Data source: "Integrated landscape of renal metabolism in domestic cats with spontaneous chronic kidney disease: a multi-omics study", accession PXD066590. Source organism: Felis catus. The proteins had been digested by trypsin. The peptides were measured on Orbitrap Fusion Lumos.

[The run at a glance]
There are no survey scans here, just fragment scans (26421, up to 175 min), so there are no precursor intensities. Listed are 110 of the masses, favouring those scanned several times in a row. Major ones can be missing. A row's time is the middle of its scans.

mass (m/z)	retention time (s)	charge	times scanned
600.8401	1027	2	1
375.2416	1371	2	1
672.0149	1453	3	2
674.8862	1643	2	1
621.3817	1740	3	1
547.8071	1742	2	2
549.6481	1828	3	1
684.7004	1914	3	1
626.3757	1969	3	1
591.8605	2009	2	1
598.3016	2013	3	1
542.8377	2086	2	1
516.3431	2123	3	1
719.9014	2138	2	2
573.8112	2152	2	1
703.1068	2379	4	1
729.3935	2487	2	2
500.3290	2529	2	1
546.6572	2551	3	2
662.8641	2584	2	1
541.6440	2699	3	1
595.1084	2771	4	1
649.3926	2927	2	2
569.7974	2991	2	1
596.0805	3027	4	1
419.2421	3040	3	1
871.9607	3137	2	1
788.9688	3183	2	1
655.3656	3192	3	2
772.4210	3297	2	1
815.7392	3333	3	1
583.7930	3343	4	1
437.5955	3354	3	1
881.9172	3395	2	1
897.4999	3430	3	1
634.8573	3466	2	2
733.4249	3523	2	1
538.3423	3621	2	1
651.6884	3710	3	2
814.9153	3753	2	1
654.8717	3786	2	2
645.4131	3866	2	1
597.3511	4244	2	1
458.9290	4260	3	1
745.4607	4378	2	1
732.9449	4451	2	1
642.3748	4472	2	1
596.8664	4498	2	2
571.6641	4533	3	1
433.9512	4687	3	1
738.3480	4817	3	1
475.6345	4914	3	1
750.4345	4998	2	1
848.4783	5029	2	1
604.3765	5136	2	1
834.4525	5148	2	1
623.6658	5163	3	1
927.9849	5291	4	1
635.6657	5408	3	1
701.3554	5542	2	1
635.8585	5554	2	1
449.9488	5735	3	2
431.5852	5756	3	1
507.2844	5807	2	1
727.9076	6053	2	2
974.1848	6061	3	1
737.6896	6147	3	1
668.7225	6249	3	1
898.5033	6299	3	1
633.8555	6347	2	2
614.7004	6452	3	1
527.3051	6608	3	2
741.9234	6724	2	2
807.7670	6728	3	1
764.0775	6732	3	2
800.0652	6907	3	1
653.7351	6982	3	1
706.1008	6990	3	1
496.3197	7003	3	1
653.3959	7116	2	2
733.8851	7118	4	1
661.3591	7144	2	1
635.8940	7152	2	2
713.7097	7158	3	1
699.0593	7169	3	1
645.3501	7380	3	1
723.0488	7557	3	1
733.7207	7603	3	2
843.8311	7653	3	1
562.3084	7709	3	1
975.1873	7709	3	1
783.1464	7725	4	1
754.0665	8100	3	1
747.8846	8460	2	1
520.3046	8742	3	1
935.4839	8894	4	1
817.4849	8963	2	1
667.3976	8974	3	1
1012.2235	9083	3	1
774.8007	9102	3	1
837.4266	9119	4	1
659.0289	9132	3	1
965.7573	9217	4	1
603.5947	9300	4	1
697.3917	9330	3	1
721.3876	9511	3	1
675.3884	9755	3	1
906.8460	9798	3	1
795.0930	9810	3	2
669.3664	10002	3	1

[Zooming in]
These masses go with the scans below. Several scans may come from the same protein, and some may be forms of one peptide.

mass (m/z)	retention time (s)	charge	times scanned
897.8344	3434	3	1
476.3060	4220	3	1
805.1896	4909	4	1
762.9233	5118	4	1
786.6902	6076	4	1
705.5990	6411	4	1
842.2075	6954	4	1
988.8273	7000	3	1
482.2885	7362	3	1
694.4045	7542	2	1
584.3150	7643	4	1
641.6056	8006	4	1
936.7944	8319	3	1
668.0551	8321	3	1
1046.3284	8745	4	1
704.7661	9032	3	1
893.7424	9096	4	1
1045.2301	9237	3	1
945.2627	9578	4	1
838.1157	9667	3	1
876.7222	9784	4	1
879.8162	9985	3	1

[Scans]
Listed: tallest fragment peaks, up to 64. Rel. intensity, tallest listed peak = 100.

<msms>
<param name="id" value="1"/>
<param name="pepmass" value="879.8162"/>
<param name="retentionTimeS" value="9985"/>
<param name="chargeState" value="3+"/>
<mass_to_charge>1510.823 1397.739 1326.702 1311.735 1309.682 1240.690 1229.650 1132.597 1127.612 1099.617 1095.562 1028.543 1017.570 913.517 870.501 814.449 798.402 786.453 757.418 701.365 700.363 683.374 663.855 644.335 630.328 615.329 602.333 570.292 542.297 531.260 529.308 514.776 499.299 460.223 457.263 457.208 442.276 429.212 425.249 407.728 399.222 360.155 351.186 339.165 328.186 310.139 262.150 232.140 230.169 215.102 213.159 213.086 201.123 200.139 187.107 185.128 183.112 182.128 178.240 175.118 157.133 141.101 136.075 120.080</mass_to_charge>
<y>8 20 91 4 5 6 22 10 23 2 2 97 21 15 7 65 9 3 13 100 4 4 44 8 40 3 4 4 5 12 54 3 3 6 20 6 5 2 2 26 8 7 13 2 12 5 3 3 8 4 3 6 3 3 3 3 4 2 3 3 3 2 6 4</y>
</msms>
Fragment assignments:
ion	m/z
y1 +R	175.118
y2 +G	232.140
y4 +PI	442.276
y5 +S	529.308
y6 +D	644.335
y7 +L	757.418
y8 +I	870.501
y9 +F	1017.570
y10 +D	1132.597
y11 +P	1229.650
y11^2	615.329
y12 +P	1326.702
y12^2	663.855
y13 +A	1397.739
y14 +I	1510.823
b2 +[+229.1629]-DD	460.223
b3 +A	531.260
b4 +V	630.328
b5 +A	701.365
b6 +L	814.449
b7 +V	913.517
b8 +D	1028.543
b9 +V	1127.612
b10 +I	1240.690
b11 +A	1311.735
y4-NH3	425.249
y12-NH3	1309.682
a4	602.333
a6	786.453
a9	1099.617
int(AL-CO)	157.133
int(AL)	185.128
int(VD-CO)	187.107
int(PD)	213.086
int(LV)	213.159
int(VD)	215.102
int(PPD)	310.139
int(LVD)	328.186
int(PDF)	360.155
int(ALVD)	399.222
int(PPDF)	457.208
int(PPDFI)	570.292
int(PPDFIL)	683.374
immonium F	120.080
whole tag	230.169
Top hit: [+229.1629]-DDAVALVDVIAPPDFILDSPIGR [0.99]

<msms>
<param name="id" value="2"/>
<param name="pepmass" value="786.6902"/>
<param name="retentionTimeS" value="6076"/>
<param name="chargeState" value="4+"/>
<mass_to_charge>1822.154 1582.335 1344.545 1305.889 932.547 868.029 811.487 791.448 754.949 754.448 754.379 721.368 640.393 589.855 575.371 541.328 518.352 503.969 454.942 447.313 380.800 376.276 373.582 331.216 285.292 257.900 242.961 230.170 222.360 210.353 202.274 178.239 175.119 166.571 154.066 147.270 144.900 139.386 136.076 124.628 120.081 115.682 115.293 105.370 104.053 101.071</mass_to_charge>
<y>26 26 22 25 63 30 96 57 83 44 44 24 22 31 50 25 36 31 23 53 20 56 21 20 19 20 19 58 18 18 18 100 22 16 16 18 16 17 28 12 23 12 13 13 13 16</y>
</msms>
Fragment assignments:
ion	m/z
y1 +K[+229.1629]	376.276
y2 +A	447.313
y3 +A	518.352
y4 +G	575.371
y6 +DT	791.448
b7^2	640.393
b9^2 +TQ	754.949
b10^2 +L	811.487
b10^3	541.328
b11^2 +L	868.029
b12^2 +E	932.547
immonium Q	101.071
whole tag	230.170
Top hit: [+229.1629]-ALHK[+229.1629]ELETQLLEQC[+57.0215]TVDTGAAK[+229.1629] picked at isotope +1 [0.90]

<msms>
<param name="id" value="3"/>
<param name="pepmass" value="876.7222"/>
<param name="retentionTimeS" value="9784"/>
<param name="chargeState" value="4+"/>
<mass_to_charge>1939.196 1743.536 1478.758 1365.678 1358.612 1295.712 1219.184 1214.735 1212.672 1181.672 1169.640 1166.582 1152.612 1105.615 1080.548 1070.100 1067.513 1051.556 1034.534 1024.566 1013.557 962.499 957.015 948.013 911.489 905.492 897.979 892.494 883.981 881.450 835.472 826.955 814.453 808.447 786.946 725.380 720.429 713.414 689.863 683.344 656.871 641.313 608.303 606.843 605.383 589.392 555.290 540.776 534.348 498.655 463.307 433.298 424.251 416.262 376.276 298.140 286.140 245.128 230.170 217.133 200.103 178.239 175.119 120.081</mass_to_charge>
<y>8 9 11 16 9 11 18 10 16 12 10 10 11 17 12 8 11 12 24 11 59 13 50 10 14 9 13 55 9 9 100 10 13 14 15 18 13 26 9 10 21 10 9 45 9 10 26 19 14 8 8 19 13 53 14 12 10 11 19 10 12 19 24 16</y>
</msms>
Fragment assignments:
ion	m/z
y1 +R	175.119
y4 +GAI	416.262
y12^2	656.871
y13^2 +I	713.414
y14^2 +F	786.946
y15^2 +P	835.472
y16^2 +N	892.494
y17^2 +E	957.015
y18^2 +I	1013.557
y19^2 +I	1070.100
y20^2 +A	1105.615
y21^2 +Q	1169.640
y22^2 +V	1219.184
b3 +LGD	286.140
b10	1067.513
b11 +V	1166.582
b13 +QA	1365.678
b13^2	683.344
b14 +I	1478.758
y11-NH3	1181.672
y12-NH3	1295.712
y15-NH3^2	826.955
y16-NH3^2	883.981
y17-H2O^2	948.013
int(QA)	200.103
int(PF-CO)	217.133
int(PF)	245.128
int(PAE)	298.140
immonium F	120.081
Top hit: LGDPAEYAHLVQAIIENPFINGEVIRLDGAIR [0.90]

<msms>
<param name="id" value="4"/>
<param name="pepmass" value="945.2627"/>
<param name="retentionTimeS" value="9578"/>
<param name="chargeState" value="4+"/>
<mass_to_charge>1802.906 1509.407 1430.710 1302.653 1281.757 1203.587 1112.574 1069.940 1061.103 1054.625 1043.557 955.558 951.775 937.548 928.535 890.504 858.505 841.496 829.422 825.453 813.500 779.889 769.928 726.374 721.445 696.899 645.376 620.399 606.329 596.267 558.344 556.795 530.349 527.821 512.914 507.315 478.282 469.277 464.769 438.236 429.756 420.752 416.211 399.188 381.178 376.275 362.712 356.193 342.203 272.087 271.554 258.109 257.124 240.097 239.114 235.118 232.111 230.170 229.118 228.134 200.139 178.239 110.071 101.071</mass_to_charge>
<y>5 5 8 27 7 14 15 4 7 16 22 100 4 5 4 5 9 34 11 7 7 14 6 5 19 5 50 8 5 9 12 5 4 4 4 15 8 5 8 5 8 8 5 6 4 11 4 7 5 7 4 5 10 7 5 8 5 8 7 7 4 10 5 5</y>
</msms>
Fragment assignments:
ion	m/z
y1 +K[+229.1629]	376.275
y2 +M	507.315
y3 +I	620.399
y4 +T	721.445
y5 +H	858.505
y5^2	429.756
y6 +P	955.558
y6^2	478.282
y7 +V	1054.625
y7^2	527.821
y9 +NI	1281.757
y11^2 +EQ	769.928
y13^2 +LQ	890.504
y16^2 +VEL	1061.103
b3 +[+229.1629]-TNL	558.344
b4 +S	645.376
b6 +PV	841.496
b7 +S	928.535
b8 +D	1043.557
b9 +C[+57.0215]	1203.587
b10 +V	1302.653
b11 +Q	1430.710
y5-H2O^2	420.752
y6-H2O	937.548
y6-H2O^2	469.277
y10-NH3^2	696.899
y12-NH3^2	825.453
a3	530.349
a6	813.500
int(NL-CO)	200.139
int(NL)	228.134
int(VE)	229.118
int(PH)	235.118
int(HT)	239.114
int(QE-H2O)	240.097
int(QQ)	257.124
int(QE)	258.109
int(VEL)	342.203
int(VQQ)	356.193
int(PVSD)	399.188
immonium Q	101.071
immonium H	110.071
whole tag	230.170
Top hit: [+229.1629]-TNLSPVSDC[+57.0215]VQQVVELLQEQNIVPHTIMK[+229.1629] [0.99]

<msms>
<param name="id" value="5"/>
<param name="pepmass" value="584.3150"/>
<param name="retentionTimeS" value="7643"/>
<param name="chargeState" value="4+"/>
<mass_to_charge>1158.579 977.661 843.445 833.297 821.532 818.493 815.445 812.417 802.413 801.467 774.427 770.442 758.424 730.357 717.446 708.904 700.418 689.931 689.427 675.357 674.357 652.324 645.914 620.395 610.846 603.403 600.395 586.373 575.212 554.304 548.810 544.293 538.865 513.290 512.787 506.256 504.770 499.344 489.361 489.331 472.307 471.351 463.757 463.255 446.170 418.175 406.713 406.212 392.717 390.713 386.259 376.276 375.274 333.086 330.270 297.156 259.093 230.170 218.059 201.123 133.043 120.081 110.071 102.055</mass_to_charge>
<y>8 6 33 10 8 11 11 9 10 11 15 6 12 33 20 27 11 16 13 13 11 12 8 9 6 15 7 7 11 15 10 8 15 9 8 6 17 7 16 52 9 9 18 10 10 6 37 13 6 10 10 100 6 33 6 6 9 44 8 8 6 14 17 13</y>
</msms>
Fragment assignments:
ion	m/z
y1 +K[+229.1629]	376.276
y2 +L	489.361
y3 +N	603.403
y4 +N	717.446
y5 +T	818.493
b2 +C[+57.0215]G	218.059
b3 +D	333.086
b4 +L	446.170
b5 +E	575.212
b7 +EE	833.297
b9^2 +LK[+229.1629]	652.324
y2-H2O	471.351
y3-NH3	586.373
y4-NH3	700.418
y5-NH3	801.467
a1	133.043
a4	418.175
int(ELK[+229.1629])	600.395
immonium E	102.055
whole tag	230.170
Top hit: C[+57.0215]GDLEEELK[+229.1629]NVTNNLK[+229.1629] [0.99]

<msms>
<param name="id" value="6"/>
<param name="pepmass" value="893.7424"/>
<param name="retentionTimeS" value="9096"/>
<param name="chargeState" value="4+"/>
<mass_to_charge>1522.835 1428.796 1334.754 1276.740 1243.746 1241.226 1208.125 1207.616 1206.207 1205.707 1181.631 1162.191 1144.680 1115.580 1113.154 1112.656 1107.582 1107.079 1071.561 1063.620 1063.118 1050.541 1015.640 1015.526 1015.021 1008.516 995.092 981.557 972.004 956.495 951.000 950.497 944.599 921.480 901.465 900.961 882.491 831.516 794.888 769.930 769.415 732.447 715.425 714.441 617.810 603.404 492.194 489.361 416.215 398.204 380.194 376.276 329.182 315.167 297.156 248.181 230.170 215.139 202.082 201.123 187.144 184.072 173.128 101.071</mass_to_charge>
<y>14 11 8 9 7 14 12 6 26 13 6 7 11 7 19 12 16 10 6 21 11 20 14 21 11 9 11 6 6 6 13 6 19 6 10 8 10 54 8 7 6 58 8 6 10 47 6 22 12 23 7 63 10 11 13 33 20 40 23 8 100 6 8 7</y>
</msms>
Fragment assignments:
ion	m/z
y1 +K[+229.1629]	376.276
y2 +L	489.361
y3 +N	603.404
y4 +E	732.447
y5 +V	831.516
y6 +I	944.599
y7 +A	1015.640
y8 +E	1144.680
y9 +V	1243.746
b17^2	951.000
b20^2 +TDL	1115.580
y4-H2O	714.441
y4-NH3	715.425
int(LNS-H2O)	297.156
int(LNS)	315.167
int(AASV)	329.182
whole tag	230.170
Top hit: [+229.1629]-TLNSISTSTDAASVVHSTDLVVEAIVENLK[+229.1629] [0.90]

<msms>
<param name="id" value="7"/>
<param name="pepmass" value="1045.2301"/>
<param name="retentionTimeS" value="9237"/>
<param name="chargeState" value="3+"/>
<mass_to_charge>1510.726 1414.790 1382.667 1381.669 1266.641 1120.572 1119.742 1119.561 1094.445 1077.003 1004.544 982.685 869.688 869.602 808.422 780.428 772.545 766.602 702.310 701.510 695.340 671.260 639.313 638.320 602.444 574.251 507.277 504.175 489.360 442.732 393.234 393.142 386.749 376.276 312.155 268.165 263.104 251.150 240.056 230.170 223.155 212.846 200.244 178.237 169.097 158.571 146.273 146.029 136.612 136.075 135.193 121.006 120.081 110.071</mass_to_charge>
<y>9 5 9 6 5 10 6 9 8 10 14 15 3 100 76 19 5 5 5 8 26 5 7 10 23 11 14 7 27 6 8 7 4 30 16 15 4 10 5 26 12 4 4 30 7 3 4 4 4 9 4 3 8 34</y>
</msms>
Fragment assignments:
ion	m/z
y1 +K[+229.1629]	376.276
y2 +L	489.360
y3 +I	602.444
y4 +V	701.510
y5 +A	772.545
y6 +P	869.602
y7 +L	982.685
y8 +H	1119.742
b1 +[+229.1629]-Y	393.234
b2 +N	507.277
b3 +M	638.320
b4 +G	695.340
b5 +L	808.422
b7 +PV	1004.544
b8 +D	1119.561
b9 +F	1266.641
b10 +D	1381.669
a5	780.428
int(PA)	169.097
int(LH-CO)	223.155
int(LH)	251.150
int(DF)	263.104
int(GLP)	268.165
int(PVD)	312.155
int(YND)	393.142
int(PVDFD)	574.251
int(PVDFDQ)	702.310
immonium H	110.071
immonium F	120.081
immonium Y	136.075
whole tag	230.170
b8 iso1	1120.572
b10 iso1	1382.667
Top hit: [+229.1629]-YNMGLPVDFDQYNDLHLPAVILK[+229.1629] [0.99]

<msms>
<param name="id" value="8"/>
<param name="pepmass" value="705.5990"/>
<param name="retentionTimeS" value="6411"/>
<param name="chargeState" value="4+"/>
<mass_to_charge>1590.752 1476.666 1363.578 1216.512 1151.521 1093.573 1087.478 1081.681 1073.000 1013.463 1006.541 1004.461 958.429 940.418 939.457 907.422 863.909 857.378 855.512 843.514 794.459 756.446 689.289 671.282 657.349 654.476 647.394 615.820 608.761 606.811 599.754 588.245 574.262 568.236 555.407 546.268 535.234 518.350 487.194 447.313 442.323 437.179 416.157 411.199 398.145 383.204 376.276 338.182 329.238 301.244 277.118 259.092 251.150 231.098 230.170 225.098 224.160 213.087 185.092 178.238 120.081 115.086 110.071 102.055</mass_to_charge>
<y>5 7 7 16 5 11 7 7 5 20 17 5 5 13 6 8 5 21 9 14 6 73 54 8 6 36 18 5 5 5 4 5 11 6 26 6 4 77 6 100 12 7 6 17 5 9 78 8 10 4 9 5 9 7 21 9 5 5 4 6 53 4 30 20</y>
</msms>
Fragment assignments:
ion	m/z
y1 +K[+229.1629]	376.276
y2 +A	447.313
y2^2	224.160
y3 +A	518.350
y4 +E	647.394
y5 +F	794.459
y7 +PD	1006.541
y8 +S	1093.573
y9^2 +H	615.820
b4	411.199
b5 +Y	574.262
b6 +D	689.289
b8 +PA	857.378
b9 +T	958.429
b10 +E	1087.478
b11 +E	1216.512
b11^2	608.761
b12 +F	1363.578
b13 +I	1476.666
b15^2 +LH	863.909
b16^2 +S	907.422
b18^2 +PD	1013.463
b20^2 +FE	1151.521
y9-H2O^2	606.811
b2-H2O	185.092
b6-H2O	671.282
b9-H2O	940.418
b10-H2O^2	535.234
b11-H2O^2	599.754
b18-H2O^2	1004.461
a4	383.204
a5	546.268
int(DP)	213.087
int(HS)	225.098
int(TE)	231.098
int(LH)	251.150
int(EE)	259.092
int(EF)	277.118
int(LHS)	338.182
int(HYD)	416.157
int(HSPD)	437.179
int(AHYD)	487.194
immonium E	102.055
immonium H	110.071
immonium F	120.081
whole tag	230.170
Top hit: TTAHYDPATEEFILHSPDFEAAK[+229.1629] [0.99]

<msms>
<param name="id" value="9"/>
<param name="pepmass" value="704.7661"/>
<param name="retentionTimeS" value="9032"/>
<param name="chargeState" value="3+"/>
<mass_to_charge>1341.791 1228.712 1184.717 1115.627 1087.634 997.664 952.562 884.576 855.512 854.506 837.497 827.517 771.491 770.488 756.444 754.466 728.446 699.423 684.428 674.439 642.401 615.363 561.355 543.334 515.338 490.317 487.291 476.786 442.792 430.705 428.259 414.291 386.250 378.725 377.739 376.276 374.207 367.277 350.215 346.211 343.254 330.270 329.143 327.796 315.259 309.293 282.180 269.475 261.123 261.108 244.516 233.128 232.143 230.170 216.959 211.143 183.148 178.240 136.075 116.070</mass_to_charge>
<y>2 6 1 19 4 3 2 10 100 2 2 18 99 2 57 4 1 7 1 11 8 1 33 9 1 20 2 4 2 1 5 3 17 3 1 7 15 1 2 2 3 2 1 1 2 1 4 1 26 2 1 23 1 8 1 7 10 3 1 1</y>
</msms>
Fragment assignments:
ion	m/z
y1 +K[+229.1629]	376.276
y2 +N	490.317
y3 +A	561.355
y4 +L	674.439
y5 +P	771.491
y5^2	386.250
y6 +L	884.576
y6^2	442.792
y7 +L	997.664
b1 +[+229.1629]-I	343.254
b2 +A	414.291
b3 +E	543.334
b4 +V	642.401
b5 +G	699.423
b6 +G	756.444
b7 +V	855.512
b8 +P	952.562
b9 +Y	1115.627
b10 +L	1228.712
b11 +L	1341.791
y5-NH3	754.466
y5-NH3^2	377.739
b7-H2O	837.497
a1	315.259
a3	515.338
a6	728.446
a7	827.517
a9	1087.634
int(LP-CO)	183.148
int(LP)	211.143
int(PY-CO)	233.128
int(PY)	261.123
int(PLA)	282.180
int(PYL)	374.207
int(PYLL)	487.291
immonium Y	136.075
whole tag	230.170
Top hit: [+229.1629]-IAEVGGVPYLLPLANK[+229.1629] [0.99]

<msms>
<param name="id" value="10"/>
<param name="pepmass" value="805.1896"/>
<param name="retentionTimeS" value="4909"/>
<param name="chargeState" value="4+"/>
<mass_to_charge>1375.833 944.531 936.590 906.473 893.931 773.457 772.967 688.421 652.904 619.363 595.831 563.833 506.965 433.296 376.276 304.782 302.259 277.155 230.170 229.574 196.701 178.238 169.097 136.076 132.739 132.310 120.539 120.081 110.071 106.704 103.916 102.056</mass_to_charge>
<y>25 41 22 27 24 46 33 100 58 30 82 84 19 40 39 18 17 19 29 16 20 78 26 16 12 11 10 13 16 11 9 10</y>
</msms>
Fragment assignments:
ion	m/z
y1 +K[+229.1629]	376.276
y2 +G	433.296
y4 +AD	619.363
y7 +SAE	906.473
b4	936.590
b8^2	652.904
b9 +A	1375.833
b9^2	688.421
b14^2	944.531
immonium E	102.056
immonium Y	136.076
whole tag	230.170
Top hit: [+229.1629]-SYK[+229.1629]VPSALAPASQEPSPAASAEADGK[+229.1629] picked at isotope +1 [0.90]

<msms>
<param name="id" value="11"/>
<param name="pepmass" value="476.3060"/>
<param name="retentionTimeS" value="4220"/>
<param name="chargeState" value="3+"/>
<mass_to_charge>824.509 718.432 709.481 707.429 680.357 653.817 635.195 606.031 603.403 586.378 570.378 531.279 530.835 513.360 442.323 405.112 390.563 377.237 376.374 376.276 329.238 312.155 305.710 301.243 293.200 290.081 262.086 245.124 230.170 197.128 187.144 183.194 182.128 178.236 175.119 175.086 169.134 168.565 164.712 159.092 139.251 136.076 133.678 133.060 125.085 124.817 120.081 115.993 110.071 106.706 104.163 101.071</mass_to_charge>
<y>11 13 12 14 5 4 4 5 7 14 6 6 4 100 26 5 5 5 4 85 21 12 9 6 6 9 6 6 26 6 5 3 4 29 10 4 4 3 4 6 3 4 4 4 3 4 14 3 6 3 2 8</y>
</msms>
Fragment assignments:
ion	m/z
y1 +K[+229.1629]	376.276
y3 +QV	603.403
y4 +D	718.432
b1 +[+229.1629]-V	329.238
b2 +I	442.323
b3 +A	513.360
b5 +PV	709.481
b6 +D	824.509
y3-NH3	586.378
a1	301.243
int(PV-CO)	169.134
int(PV)	197.128
int(PVD)	312.155
immonium Q	101.071
whole tag	230.170
Top hit: [+229.1629]-VIAPVDQVK[+229.1629] [0.99]

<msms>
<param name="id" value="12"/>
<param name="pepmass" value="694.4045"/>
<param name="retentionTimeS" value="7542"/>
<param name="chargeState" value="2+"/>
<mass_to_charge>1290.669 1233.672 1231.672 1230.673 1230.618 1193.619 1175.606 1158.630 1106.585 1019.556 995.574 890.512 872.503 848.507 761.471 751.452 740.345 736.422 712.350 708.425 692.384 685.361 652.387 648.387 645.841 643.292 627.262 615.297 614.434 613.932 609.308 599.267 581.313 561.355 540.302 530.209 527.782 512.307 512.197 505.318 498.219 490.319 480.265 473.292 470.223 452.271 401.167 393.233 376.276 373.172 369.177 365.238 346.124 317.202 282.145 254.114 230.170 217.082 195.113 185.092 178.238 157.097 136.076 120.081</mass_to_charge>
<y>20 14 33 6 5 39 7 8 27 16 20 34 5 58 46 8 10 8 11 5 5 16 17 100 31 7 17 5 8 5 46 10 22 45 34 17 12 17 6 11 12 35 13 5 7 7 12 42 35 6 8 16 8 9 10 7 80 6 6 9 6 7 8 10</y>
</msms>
Fragment assignments:
ion	m/z
y1 +K[+229.1629]	376.276
y2 +E	505.318
y3 +F	652.387
y4 +V	751.452
y5 +P	848.507
y6 +F	995.574
b1 +[+229.1629]-Y	393.233
b2 +F	540.302
b4 +PV	736.422
a1	365.238
a2	512.307
a4	708.425
immonium F	120.081
immonium Y	136.076
whole tag	230.170
Top hit: [+229.1629]-YFPVFEK[+229.1629] [0.99]

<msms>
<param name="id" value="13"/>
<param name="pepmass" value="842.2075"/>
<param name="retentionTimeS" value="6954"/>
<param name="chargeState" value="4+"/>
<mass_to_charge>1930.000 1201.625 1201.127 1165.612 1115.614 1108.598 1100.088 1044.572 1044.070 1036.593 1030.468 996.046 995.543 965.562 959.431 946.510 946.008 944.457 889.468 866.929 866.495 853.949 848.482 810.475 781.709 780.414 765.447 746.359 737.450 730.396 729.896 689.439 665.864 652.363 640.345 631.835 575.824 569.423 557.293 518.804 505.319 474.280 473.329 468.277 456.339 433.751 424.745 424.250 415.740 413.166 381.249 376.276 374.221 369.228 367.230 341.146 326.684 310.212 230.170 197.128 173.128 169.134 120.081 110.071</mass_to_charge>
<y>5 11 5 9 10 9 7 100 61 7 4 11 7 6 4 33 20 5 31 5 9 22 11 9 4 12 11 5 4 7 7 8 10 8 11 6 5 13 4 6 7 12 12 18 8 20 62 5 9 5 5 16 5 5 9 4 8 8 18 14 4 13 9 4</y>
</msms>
Fragment assignments:
ion	m/z
y1 +K[+229.1629]	376.276
y2 +E	505.319
y4 +AL	689.439
y10^2	665.864
y11^2 +Q	729.896
y12^2 +T	780.414
y13^2 +F	853.949
y14^2 +A	889.468
y15^2 +L	946.008
y16^2 +V	995.543
y17^2 +P	1044.070
y18^2 +E	1108.598
y19^2 +N	1165.612
y20^2 +A	1201.127
b1 +[+229.1629]-H	367.230
b2 +T	468.277
b4 +PS	652.363
b4^2	326.684
b5 +L	765.447
b6 +T	866.495
b6^2	433.751
b7 +V	965.562
b8 +A	1036.593
b8^2	518.804
b9^2 +N	575.824
b10^2 +E	640.345
y18-NH3^2	1100.088
b5-H2O^2	374.221
b6-H2O	848.482
b6-H2O^2	424.745
b7-H2O^2	474.280
b10-NH3^2	631.835
a5	737.450
int(PV-CO)	169.134
int(PV)	197.128
int(PVL)	310.212
int(NEP)	341.146
int(PVLA)	381.249
immonium H	110.071
immonium F	120.081
whole tag	230.170
y11^2 iso1	730.396
y15^2 iso1	946.510
y16^2 iso1	996.046
y17^2 iso1	1044.572
y20^2 iso1	1201.625
Top hit: [+229.1629]-HTPSLTVANEPVLAFTQGSPERDALEK[+229.1629] [0.99]

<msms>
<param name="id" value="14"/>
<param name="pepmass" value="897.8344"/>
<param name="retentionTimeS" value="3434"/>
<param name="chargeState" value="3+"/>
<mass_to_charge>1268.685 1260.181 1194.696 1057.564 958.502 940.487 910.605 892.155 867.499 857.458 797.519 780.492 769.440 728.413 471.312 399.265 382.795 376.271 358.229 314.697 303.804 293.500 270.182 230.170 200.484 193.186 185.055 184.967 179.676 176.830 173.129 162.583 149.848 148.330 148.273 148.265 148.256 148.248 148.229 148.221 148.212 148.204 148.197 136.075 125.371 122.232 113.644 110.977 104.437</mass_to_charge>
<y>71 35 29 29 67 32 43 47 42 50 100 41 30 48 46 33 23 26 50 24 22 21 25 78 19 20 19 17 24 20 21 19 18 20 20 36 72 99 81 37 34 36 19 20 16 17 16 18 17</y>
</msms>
Fragment assignments: none made
Top hit: no peptide assigned

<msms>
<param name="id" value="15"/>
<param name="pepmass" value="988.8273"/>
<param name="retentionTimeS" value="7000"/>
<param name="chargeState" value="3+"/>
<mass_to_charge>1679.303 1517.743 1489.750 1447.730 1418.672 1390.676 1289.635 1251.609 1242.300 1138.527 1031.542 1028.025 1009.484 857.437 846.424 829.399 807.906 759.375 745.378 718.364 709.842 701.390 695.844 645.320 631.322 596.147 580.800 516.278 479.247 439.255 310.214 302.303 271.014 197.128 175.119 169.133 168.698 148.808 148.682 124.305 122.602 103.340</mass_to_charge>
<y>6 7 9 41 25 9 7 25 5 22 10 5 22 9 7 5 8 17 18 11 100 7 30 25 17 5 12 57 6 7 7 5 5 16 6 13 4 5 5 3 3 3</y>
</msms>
Fragment assignments:
ion	m/z
y1 +R	175.119
y5	718.364
y6 +Q	846.424
y7 +Y	1009.484
y8 +E	1138.527
y9 +L	1251.609
y11 +PV	1447.730
b7	1031.542
b7^2	516.278
b8^2 +E	580.800
b9 +E	1289.635
b9^2	645.320
b10 +E	1418.672
b10^2	709.842
b11 +V	1517.743
b11^2	759.375
b12^2 +P	807.906
b13^2 +V	857.437
y6-NH3	829.399
b4-NH3	701.390
a10	1390.676
a11	1489.750
int(VP-CO)	169.133
int(VP)	197.128
int(PVL)	310.214
int(PVLE)	439.255
Top hit: [+229.1629]-RQFGPTDEEEVPVLEYQTQQWR [0.99]

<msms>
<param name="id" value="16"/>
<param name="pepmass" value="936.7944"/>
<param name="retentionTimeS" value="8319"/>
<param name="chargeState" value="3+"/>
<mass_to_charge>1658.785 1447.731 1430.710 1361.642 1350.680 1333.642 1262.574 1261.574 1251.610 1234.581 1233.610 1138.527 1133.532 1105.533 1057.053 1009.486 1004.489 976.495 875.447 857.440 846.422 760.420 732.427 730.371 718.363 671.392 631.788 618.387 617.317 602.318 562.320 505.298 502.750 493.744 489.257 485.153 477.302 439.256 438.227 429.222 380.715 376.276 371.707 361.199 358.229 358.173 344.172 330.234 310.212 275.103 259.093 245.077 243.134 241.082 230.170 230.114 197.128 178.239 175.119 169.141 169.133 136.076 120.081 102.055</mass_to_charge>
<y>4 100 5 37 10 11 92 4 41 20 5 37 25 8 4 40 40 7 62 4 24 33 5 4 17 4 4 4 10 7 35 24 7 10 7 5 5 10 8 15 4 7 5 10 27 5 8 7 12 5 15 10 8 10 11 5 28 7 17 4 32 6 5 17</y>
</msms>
Compared with scan 15, the neutral mass is about 156.10 Da lighter. Recurring here: that scan's y1, y5, y6, y7, y8, y9 and y11. Shifted by that mass: that scan's b7 to 875.447 (b6 here), b9 to 1133.532 (b8 here), b10 to 1262.574 (b9 here), b11 to 1361.642 (b10 here).
Fragment assignments:
ion	m/z
y1 +R	175.119
y2 +W	361.199
y3 +Q	489.257
y4 +Q	617.317
y5 +T	718.363
y6 +Q	846.422
y7 +Y	1009.486
y8 +E	1138.527
y9 +L	1251.610
y10 +V	1350.680
y11 +P	1447.731
b1 +[+229.1629]-Q	358.229
b2 +F	505.298
b3 +G	562.320
b5 +PT	760.420
b6 +D	875.447
b7 +E	1004.489
b8 +E	1133.532
b9 +E	1262.574
b10 +V	1361.642
y2-NH3	344.172
y9-H2O	1233.610
y9-NH3	1234.581
y10-NH3	1333.642
y11-NH3	1430.710
b6-H2O	857.440
a1	330.234
a2	477.302
a5	732.427
a7	976.495
a8	1105.533
int(VP-CO)	169.133
int(VP)	197.128
int(QT)	230.114
int(EE-H2O)	241.082
int(LE)	243.134
int(DE)	245.077
int(EE)	259.093
int(PVL)	310.212
int(QTQ)	358.173
int(PVLE)	439.256
int(PVLEY)	602.318
immonium E	102.055
immonium F	120.081
immonium Y	136.076
whole tag	230.170
Top hit: [+229.1629]-QFGPTDEEEVPVLEYQTQQWR [0.99]

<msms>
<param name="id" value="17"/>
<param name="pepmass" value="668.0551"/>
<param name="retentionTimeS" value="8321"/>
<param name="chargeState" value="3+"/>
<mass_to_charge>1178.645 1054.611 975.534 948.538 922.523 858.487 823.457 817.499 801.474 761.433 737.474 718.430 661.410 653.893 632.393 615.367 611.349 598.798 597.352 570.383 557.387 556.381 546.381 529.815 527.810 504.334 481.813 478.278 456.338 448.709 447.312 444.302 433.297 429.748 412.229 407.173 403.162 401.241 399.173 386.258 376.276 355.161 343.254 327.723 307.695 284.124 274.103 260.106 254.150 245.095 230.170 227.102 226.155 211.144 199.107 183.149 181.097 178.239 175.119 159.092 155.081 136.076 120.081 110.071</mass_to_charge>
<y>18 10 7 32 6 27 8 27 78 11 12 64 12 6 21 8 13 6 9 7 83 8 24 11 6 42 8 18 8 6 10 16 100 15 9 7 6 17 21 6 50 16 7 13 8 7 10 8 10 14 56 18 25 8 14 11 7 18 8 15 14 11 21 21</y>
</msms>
Fragment assignments:
ion	m/z
y1 +K[+229.1629]	376.276
y2 +G	433.297
y3 +I	546.381
y4 +D	661.410
y5 +G	718.430
y6 +V	817.499
y7 +M	948.538
b2 +[+229.1629]-TL	444.302
b3 +L	557.387
b5 +PM[+15.9949]	801.474
b8 +PGV	1054.611
b5-CH4SO	737.474
int(PG)	155.081
int(LP-CO)	183.149
int(LP)	211.144
int(PM[+15.9949])	245.095
int(PGV)	254.150
int(PM[+15.9949]PG)	399.173
int(MVGD)	403.162
whole tag	230.170
Top hit: [+229.1629]-TLLPM[+15.9949]PGVMVGDIGK[+229.1629] [0.98]

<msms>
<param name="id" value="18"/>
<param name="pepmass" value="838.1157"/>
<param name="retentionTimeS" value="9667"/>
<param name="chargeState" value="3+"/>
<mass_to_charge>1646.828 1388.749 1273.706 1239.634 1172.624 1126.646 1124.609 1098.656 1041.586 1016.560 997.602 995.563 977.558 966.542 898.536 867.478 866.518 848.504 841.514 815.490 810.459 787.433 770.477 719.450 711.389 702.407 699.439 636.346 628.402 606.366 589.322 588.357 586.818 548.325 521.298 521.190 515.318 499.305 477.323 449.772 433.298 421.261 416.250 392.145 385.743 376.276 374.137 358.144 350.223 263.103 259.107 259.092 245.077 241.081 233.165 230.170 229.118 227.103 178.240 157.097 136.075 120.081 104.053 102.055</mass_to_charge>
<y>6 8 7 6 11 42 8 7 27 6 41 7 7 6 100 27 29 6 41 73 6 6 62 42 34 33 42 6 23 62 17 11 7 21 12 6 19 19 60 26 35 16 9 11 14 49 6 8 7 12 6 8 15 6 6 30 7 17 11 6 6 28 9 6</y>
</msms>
Fragment assignments:
ion	m/z
y1 +K[+229.1629]	376.276
y2 +T	477.323
y3 +E	606.366
y4 +L	719.450
y5 +F	866.518
y6 +E	995.563
y7 +E	1124.609
y8 +D	1239.634
b1 +[+229.1629]-W	416.250
b2 +V	515.318
b3 +L	628.402
b4 +A	699.439
b5 +A	770.477
b6 +A	841.514
b7 +G	898.536
b8 +V	997.602
b9 +E	1126.646
b10 +F	1273.706
b11 +D	1388.749
b13 +EE	1646.828
y3-H2O	588.357
y5-H2O	848.504
y6-H2O	977.558
a9	1098.656
int(GV)	157.097
int(VE)	229.118
int(EE-H2O)	241.081
int(DE)	245.077
int(EE)	259.092
int(FD)	263.103
int(EFD-H2O)	374.137
int(EFD)	392.145
int(EFDE)	521.190
immonium E	102.055
immonium F	120.081
whole tag	230.170
Top hit: [+229.1629]-WVLAAAGVEFDEEFLETK[+229.1629] [0.99]

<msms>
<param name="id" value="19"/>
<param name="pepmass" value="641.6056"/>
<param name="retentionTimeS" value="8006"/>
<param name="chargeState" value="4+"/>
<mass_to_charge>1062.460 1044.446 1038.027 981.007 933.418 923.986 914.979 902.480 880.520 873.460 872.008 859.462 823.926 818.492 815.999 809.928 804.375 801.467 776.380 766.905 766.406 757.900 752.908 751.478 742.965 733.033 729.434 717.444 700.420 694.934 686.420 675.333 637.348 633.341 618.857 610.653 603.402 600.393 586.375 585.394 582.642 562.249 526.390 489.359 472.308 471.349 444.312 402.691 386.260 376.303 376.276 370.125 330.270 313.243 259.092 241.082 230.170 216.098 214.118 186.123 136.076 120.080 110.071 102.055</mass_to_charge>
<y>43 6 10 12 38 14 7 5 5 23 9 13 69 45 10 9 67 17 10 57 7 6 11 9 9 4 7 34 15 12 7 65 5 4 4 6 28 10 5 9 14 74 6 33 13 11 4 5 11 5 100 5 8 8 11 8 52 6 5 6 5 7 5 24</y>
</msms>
Against scan 5, this peptide measures about 229.16 Da heavier. The peaks in common include that scan's y1, y2, y3, y4 and y5. Shifted by that mass, divided by the ion's charge: scan 5's b3 to 562.249, b4 to 675.333, b5 to 804.375, b7 to 1062.460, b9^2 to 766.905.
Fragment assignments:
ion	m/z
y1 +K[+229.1629]	376.276
y2 +L	489.359
y3 +N	603.402
y4 +N	717.444
y5 +T	818.492
y8^2 +K[+229.1629]NV	694.934
y9^2 +L	751.478
y10^2 +E	815.999
y11^2 +E	880.520
b3 +[+229.1629]-C[+57.0215]GD	562.249
b4 +L	675.333
b5 +E	804.375
b6 +E	933.418
b7 +E	1062.460
b9^2 +LK[+229.1629]	766.905
b10^2 +N	823.926
b11^2 +V	873.460
b12^2 +T	923.986
b13^2 +N	981.007
b14^2 +N	1038.027
y2-H2O	471.349
y3-H2O	585.394
y3-NH3	586.375
y4-NH3	700.420
y5-NH3	801.467
y8-NH3^2	686.420
y9-NH3^2	742.965
y11-NH3^2	872.008
b7-H2O	1044.446
b9-H2O^2	757.900
b12-H2O^2	914.979
a5	776.380
precursor-NH3^4	637.348
int(NV-CO)	186.123
int(NV)	214.118
int(TN)	216.098
int(EE-H2O)	241.082
int(EE)	259.092
int(K[+229.1629]N-CO)	444.312
int(K[+229.1629]N)	472.308
int(ELK[+229.1629])	600.393
int(EELK[+229.1629])	729.434
immonium E	102.055
whole tag	230.170
Top hit: [+229.1629]-C[+57.0215]GDLEEELK[+229.1629]NVTNNLK[+229.1629] [0.99]

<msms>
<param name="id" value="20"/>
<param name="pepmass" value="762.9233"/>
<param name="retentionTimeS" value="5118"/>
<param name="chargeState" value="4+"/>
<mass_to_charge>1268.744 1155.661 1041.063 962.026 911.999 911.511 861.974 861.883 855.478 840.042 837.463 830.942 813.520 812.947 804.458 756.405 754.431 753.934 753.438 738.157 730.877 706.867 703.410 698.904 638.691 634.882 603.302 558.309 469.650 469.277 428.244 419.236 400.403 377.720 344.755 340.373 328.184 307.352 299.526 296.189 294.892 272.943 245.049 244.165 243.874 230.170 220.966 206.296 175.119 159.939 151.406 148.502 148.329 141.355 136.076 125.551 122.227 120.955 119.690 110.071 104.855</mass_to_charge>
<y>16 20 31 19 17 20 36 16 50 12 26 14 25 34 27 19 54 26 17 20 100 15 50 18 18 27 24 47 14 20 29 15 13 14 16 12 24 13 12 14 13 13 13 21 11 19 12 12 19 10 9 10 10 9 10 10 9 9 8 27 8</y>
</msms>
Fragment assignments:
ion	m/z
y5	813.520
y8 +ENV	1155.661
y9 +L	1268.744
y9^2	634.882
y10^2 +H	703.410
y10^3	469.277
y11^2 +T	753.934
y12^2 +T	804.458
y13^2 +D	861.974
y14^2 +V	911.511
y15^2 +T	962.026
y17^2 +GT	1041.063
b4	558.309
b6 +PV	754.431
b7 +T	855.478
b7-H2O	837.463
immonium H	110.071
whole tag	230.170
Top hit: [+229.1629]-AEAGPVTLGTTVDTTHLENVSPRPK[+229.1629] [0.99]

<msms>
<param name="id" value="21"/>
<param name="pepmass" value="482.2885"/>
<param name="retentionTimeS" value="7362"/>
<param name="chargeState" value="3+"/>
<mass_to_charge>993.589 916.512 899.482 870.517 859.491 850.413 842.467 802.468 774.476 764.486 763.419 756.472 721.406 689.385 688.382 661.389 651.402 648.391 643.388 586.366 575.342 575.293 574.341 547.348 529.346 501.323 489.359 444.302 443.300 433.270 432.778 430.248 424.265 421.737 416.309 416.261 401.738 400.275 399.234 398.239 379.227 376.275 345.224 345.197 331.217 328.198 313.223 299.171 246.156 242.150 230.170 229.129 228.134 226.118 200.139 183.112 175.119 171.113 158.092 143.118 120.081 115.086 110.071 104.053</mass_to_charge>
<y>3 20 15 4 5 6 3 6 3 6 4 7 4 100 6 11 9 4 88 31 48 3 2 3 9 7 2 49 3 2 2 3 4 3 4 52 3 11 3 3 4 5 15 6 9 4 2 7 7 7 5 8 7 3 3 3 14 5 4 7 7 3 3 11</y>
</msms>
Fragment assignments:
ion	m/z
y1 +R	175.119
y2 +A	246.156
y3 +V	345.224
y4 +A	416.261
y5 +L	529.346
y6 +G	586.366
y7 +G	643.388
y8 +L	756.472
y9 +N	870.517
b1 +[+229.1629]-T	331.217
b2 +L	444.302
b3 +M	575.342
b4 +N	689.385
b5 +L	802.468
b6 +G	859.491
b7 +G	916.512
y1-NH3	158.092
y2-NH3	229.129
y3-NH3	328.198
y4-NH3	399.234
b6-NH3	842.467
b7-NH3	899.482
a2	416.309
a3	547.348
a4	661.389
a5	774.476
int(LG-CO)	143.118
int(LG)	171.113
int(NL-CO)	200.139
int(NL)	228.134
int(GLA)	242.150
int(GGLA)	299.171
immonium M	104.053
whole tag	230.170
Top hit: [+229.1629]-TLMNLGGLAVAR [0.99]

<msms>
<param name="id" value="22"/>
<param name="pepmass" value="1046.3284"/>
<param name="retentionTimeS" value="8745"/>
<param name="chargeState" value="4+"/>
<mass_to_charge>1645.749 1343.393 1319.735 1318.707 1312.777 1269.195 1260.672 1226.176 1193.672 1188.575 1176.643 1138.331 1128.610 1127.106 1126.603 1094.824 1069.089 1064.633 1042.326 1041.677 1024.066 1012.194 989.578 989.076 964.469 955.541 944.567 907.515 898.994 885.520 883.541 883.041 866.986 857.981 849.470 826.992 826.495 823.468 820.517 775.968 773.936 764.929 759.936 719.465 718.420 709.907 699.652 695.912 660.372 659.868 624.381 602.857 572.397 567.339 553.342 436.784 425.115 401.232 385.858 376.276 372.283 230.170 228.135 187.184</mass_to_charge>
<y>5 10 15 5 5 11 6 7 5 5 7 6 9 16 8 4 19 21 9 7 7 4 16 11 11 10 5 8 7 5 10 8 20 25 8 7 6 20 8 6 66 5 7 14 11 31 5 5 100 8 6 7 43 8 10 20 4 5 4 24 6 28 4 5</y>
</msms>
Fragment assignments:
ion	m/z
y1 +K[+229.1629]	376.276
y3 +PV	572.397
y4 +F	719.465
y5 +T	820.517
y7 +PF	1064.633
y8 +E	1193.672
y9^2 +K[+229.1629]	775.968
y10^2 +T	826.495
y11^2 +L	883.041
y13^2 +PD	989.076
y14^2 +C[+57.0215]	1069.089
y15^2 +D	1126.603
y18^2 +SVV	1269.195
b4^2	436.784
b6^2 +NF	567.339
b7^2 +A	602.857
b8 +D	1319.735
b8^2	660.372
b9^2 +V	709.907
b10^2 +Q	773.936
b11^2 +V	823.468
b12^2 +S	866.986
y8-NH3	1176.643
y18-NH3^2	1260.672
b10-H2O^2	764.929
b12-H2O^2	857.981
b13-H2O^2	907.515
a2	372.283
int(VQ)	228.135
whole tag	230.170
y10^2 iso1	826.992
y11^2 iso1	883.541
y13^2 iso1	989.578
y15^2 iso1	1127.106
Top hit: [+229.1629]-GLK[+229.1629]DNFADVQVSVVDC[+57.0215]PDLTK[+229.1629]EPFTFPVK[+229.1629] [0.99]

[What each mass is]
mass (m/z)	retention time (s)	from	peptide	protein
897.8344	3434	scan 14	unlabelled	-
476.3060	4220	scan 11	[+229.1629]-VIAPVDQVK[+229.1629]	PECAM1
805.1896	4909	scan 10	[+229.1629]-SYK[+229.1629]VPSALAPASQEPSPAASAEADGK[+229.1629] picked at isotope +1	Dynamin-1-like protein (A0ABI7Y544)
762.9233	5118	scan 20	[+229.1629]-AEAGPVTLGTTVDTTHLENVSPRPK[+229.1629]	AFAP1L2
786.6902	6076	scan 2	[+229.1629]-ALHK[+229.1629]ELETQLLEQC[+57.0215]TVDTGAAK[+229.1629] picked at isotope +1	ACTR10
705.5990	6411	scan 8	TTAHYDPATEEFILHSPDFEAAK[+229.1629]	ACOX3
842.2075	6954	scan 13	[+229.1629]-HTPSLTVANEPVLAFTQGSPERDALEK[+229.1629]	ALDH4A1
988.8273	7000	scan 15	[+229.1629]-RQFGPTDEEEVPVLEYQTQQWR	ACOX3
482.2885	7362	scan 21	[+229.1629]-TLMNLGGLAVAR	TAGLN2
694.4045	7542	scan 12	[+229.1629]-YFPVFEK[+229.1629]	GSTA4
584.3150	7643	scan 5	C[+57.0215]GDLEEELK[+229.1629]NVTNNLK[+229.1629]	TPM4
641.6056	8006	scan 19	[+229.1629]-C[+57.0215]GDLEEELK[+229.1629]NVTNNLK[+229.1629]	TPM4
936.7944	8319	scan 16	[+229.1629]-QFGPTDEEEVPVLEYQTQQWR	ACOX3
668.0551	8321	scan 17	[+229.1629]-TLLPM[+15.9949]PGVMVGDIGK[+229.1629]	ACOX3
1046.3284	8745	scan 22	[+229.1629]-GLK[+229.1629]DNFADVQVSVVDC[+57.0215]PDLTK[+229.1629]EPFTFPVK[+229.1629]	CD1H11orf54
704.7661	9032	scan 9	[+229.1629]-IAEVGGVPYLLPLANK[+229.1629]	CD1H11orf54
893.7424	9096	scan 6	[+229.1629]-TLNSISTSTDAASVVHSTDLVVEAIVENLK[+229.1629]	HADH
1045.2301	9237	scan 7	[+229.1629]-YNMGLPVDFDQYNDLHLPAVILK[+229.1629]	ARHGAP1
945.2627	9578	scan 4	[+229.1629]-TNLSPVSDC[+57.0215]VQQVVELLQEQNIVPHTIMK[+229.1629]	PAPSS2
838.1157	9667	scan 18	[+229.1629]-WVLAAAGVEFDEEFLETK[+229.1629]	GSTA4
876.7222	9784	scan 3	LGDPAEYAHLVQAIIENPFINGEVIRLDGAIR	HSD17B10
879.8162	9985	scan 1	[+229.1629]-DDAVALVDVIAPPDFILDSPIGR	ACOX3

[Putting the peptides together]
- Scans 1, 8, 15, 16 and 17: 5 peptides of Acyl-coenzyme A oxidase (ACOX3, A0ABI7Z2U2). These scans cover residues 172-194, 235-249, 334-355 and 635-657 of its 700 residues.
- Scans 9 and 22: 2 peptides of Chromosome 11 open reading frame 54 (CD1H11orf54, A0ABI7XIT2). These scans cover residues 6-34 and 42-57 of its 298 residues.
- Scans 12 and 18: 2 peptides of glutathione transferase (GSTA4, A0ABI7YEF1). These scans cover residues 21-38 and 132-138 of its 222 residues.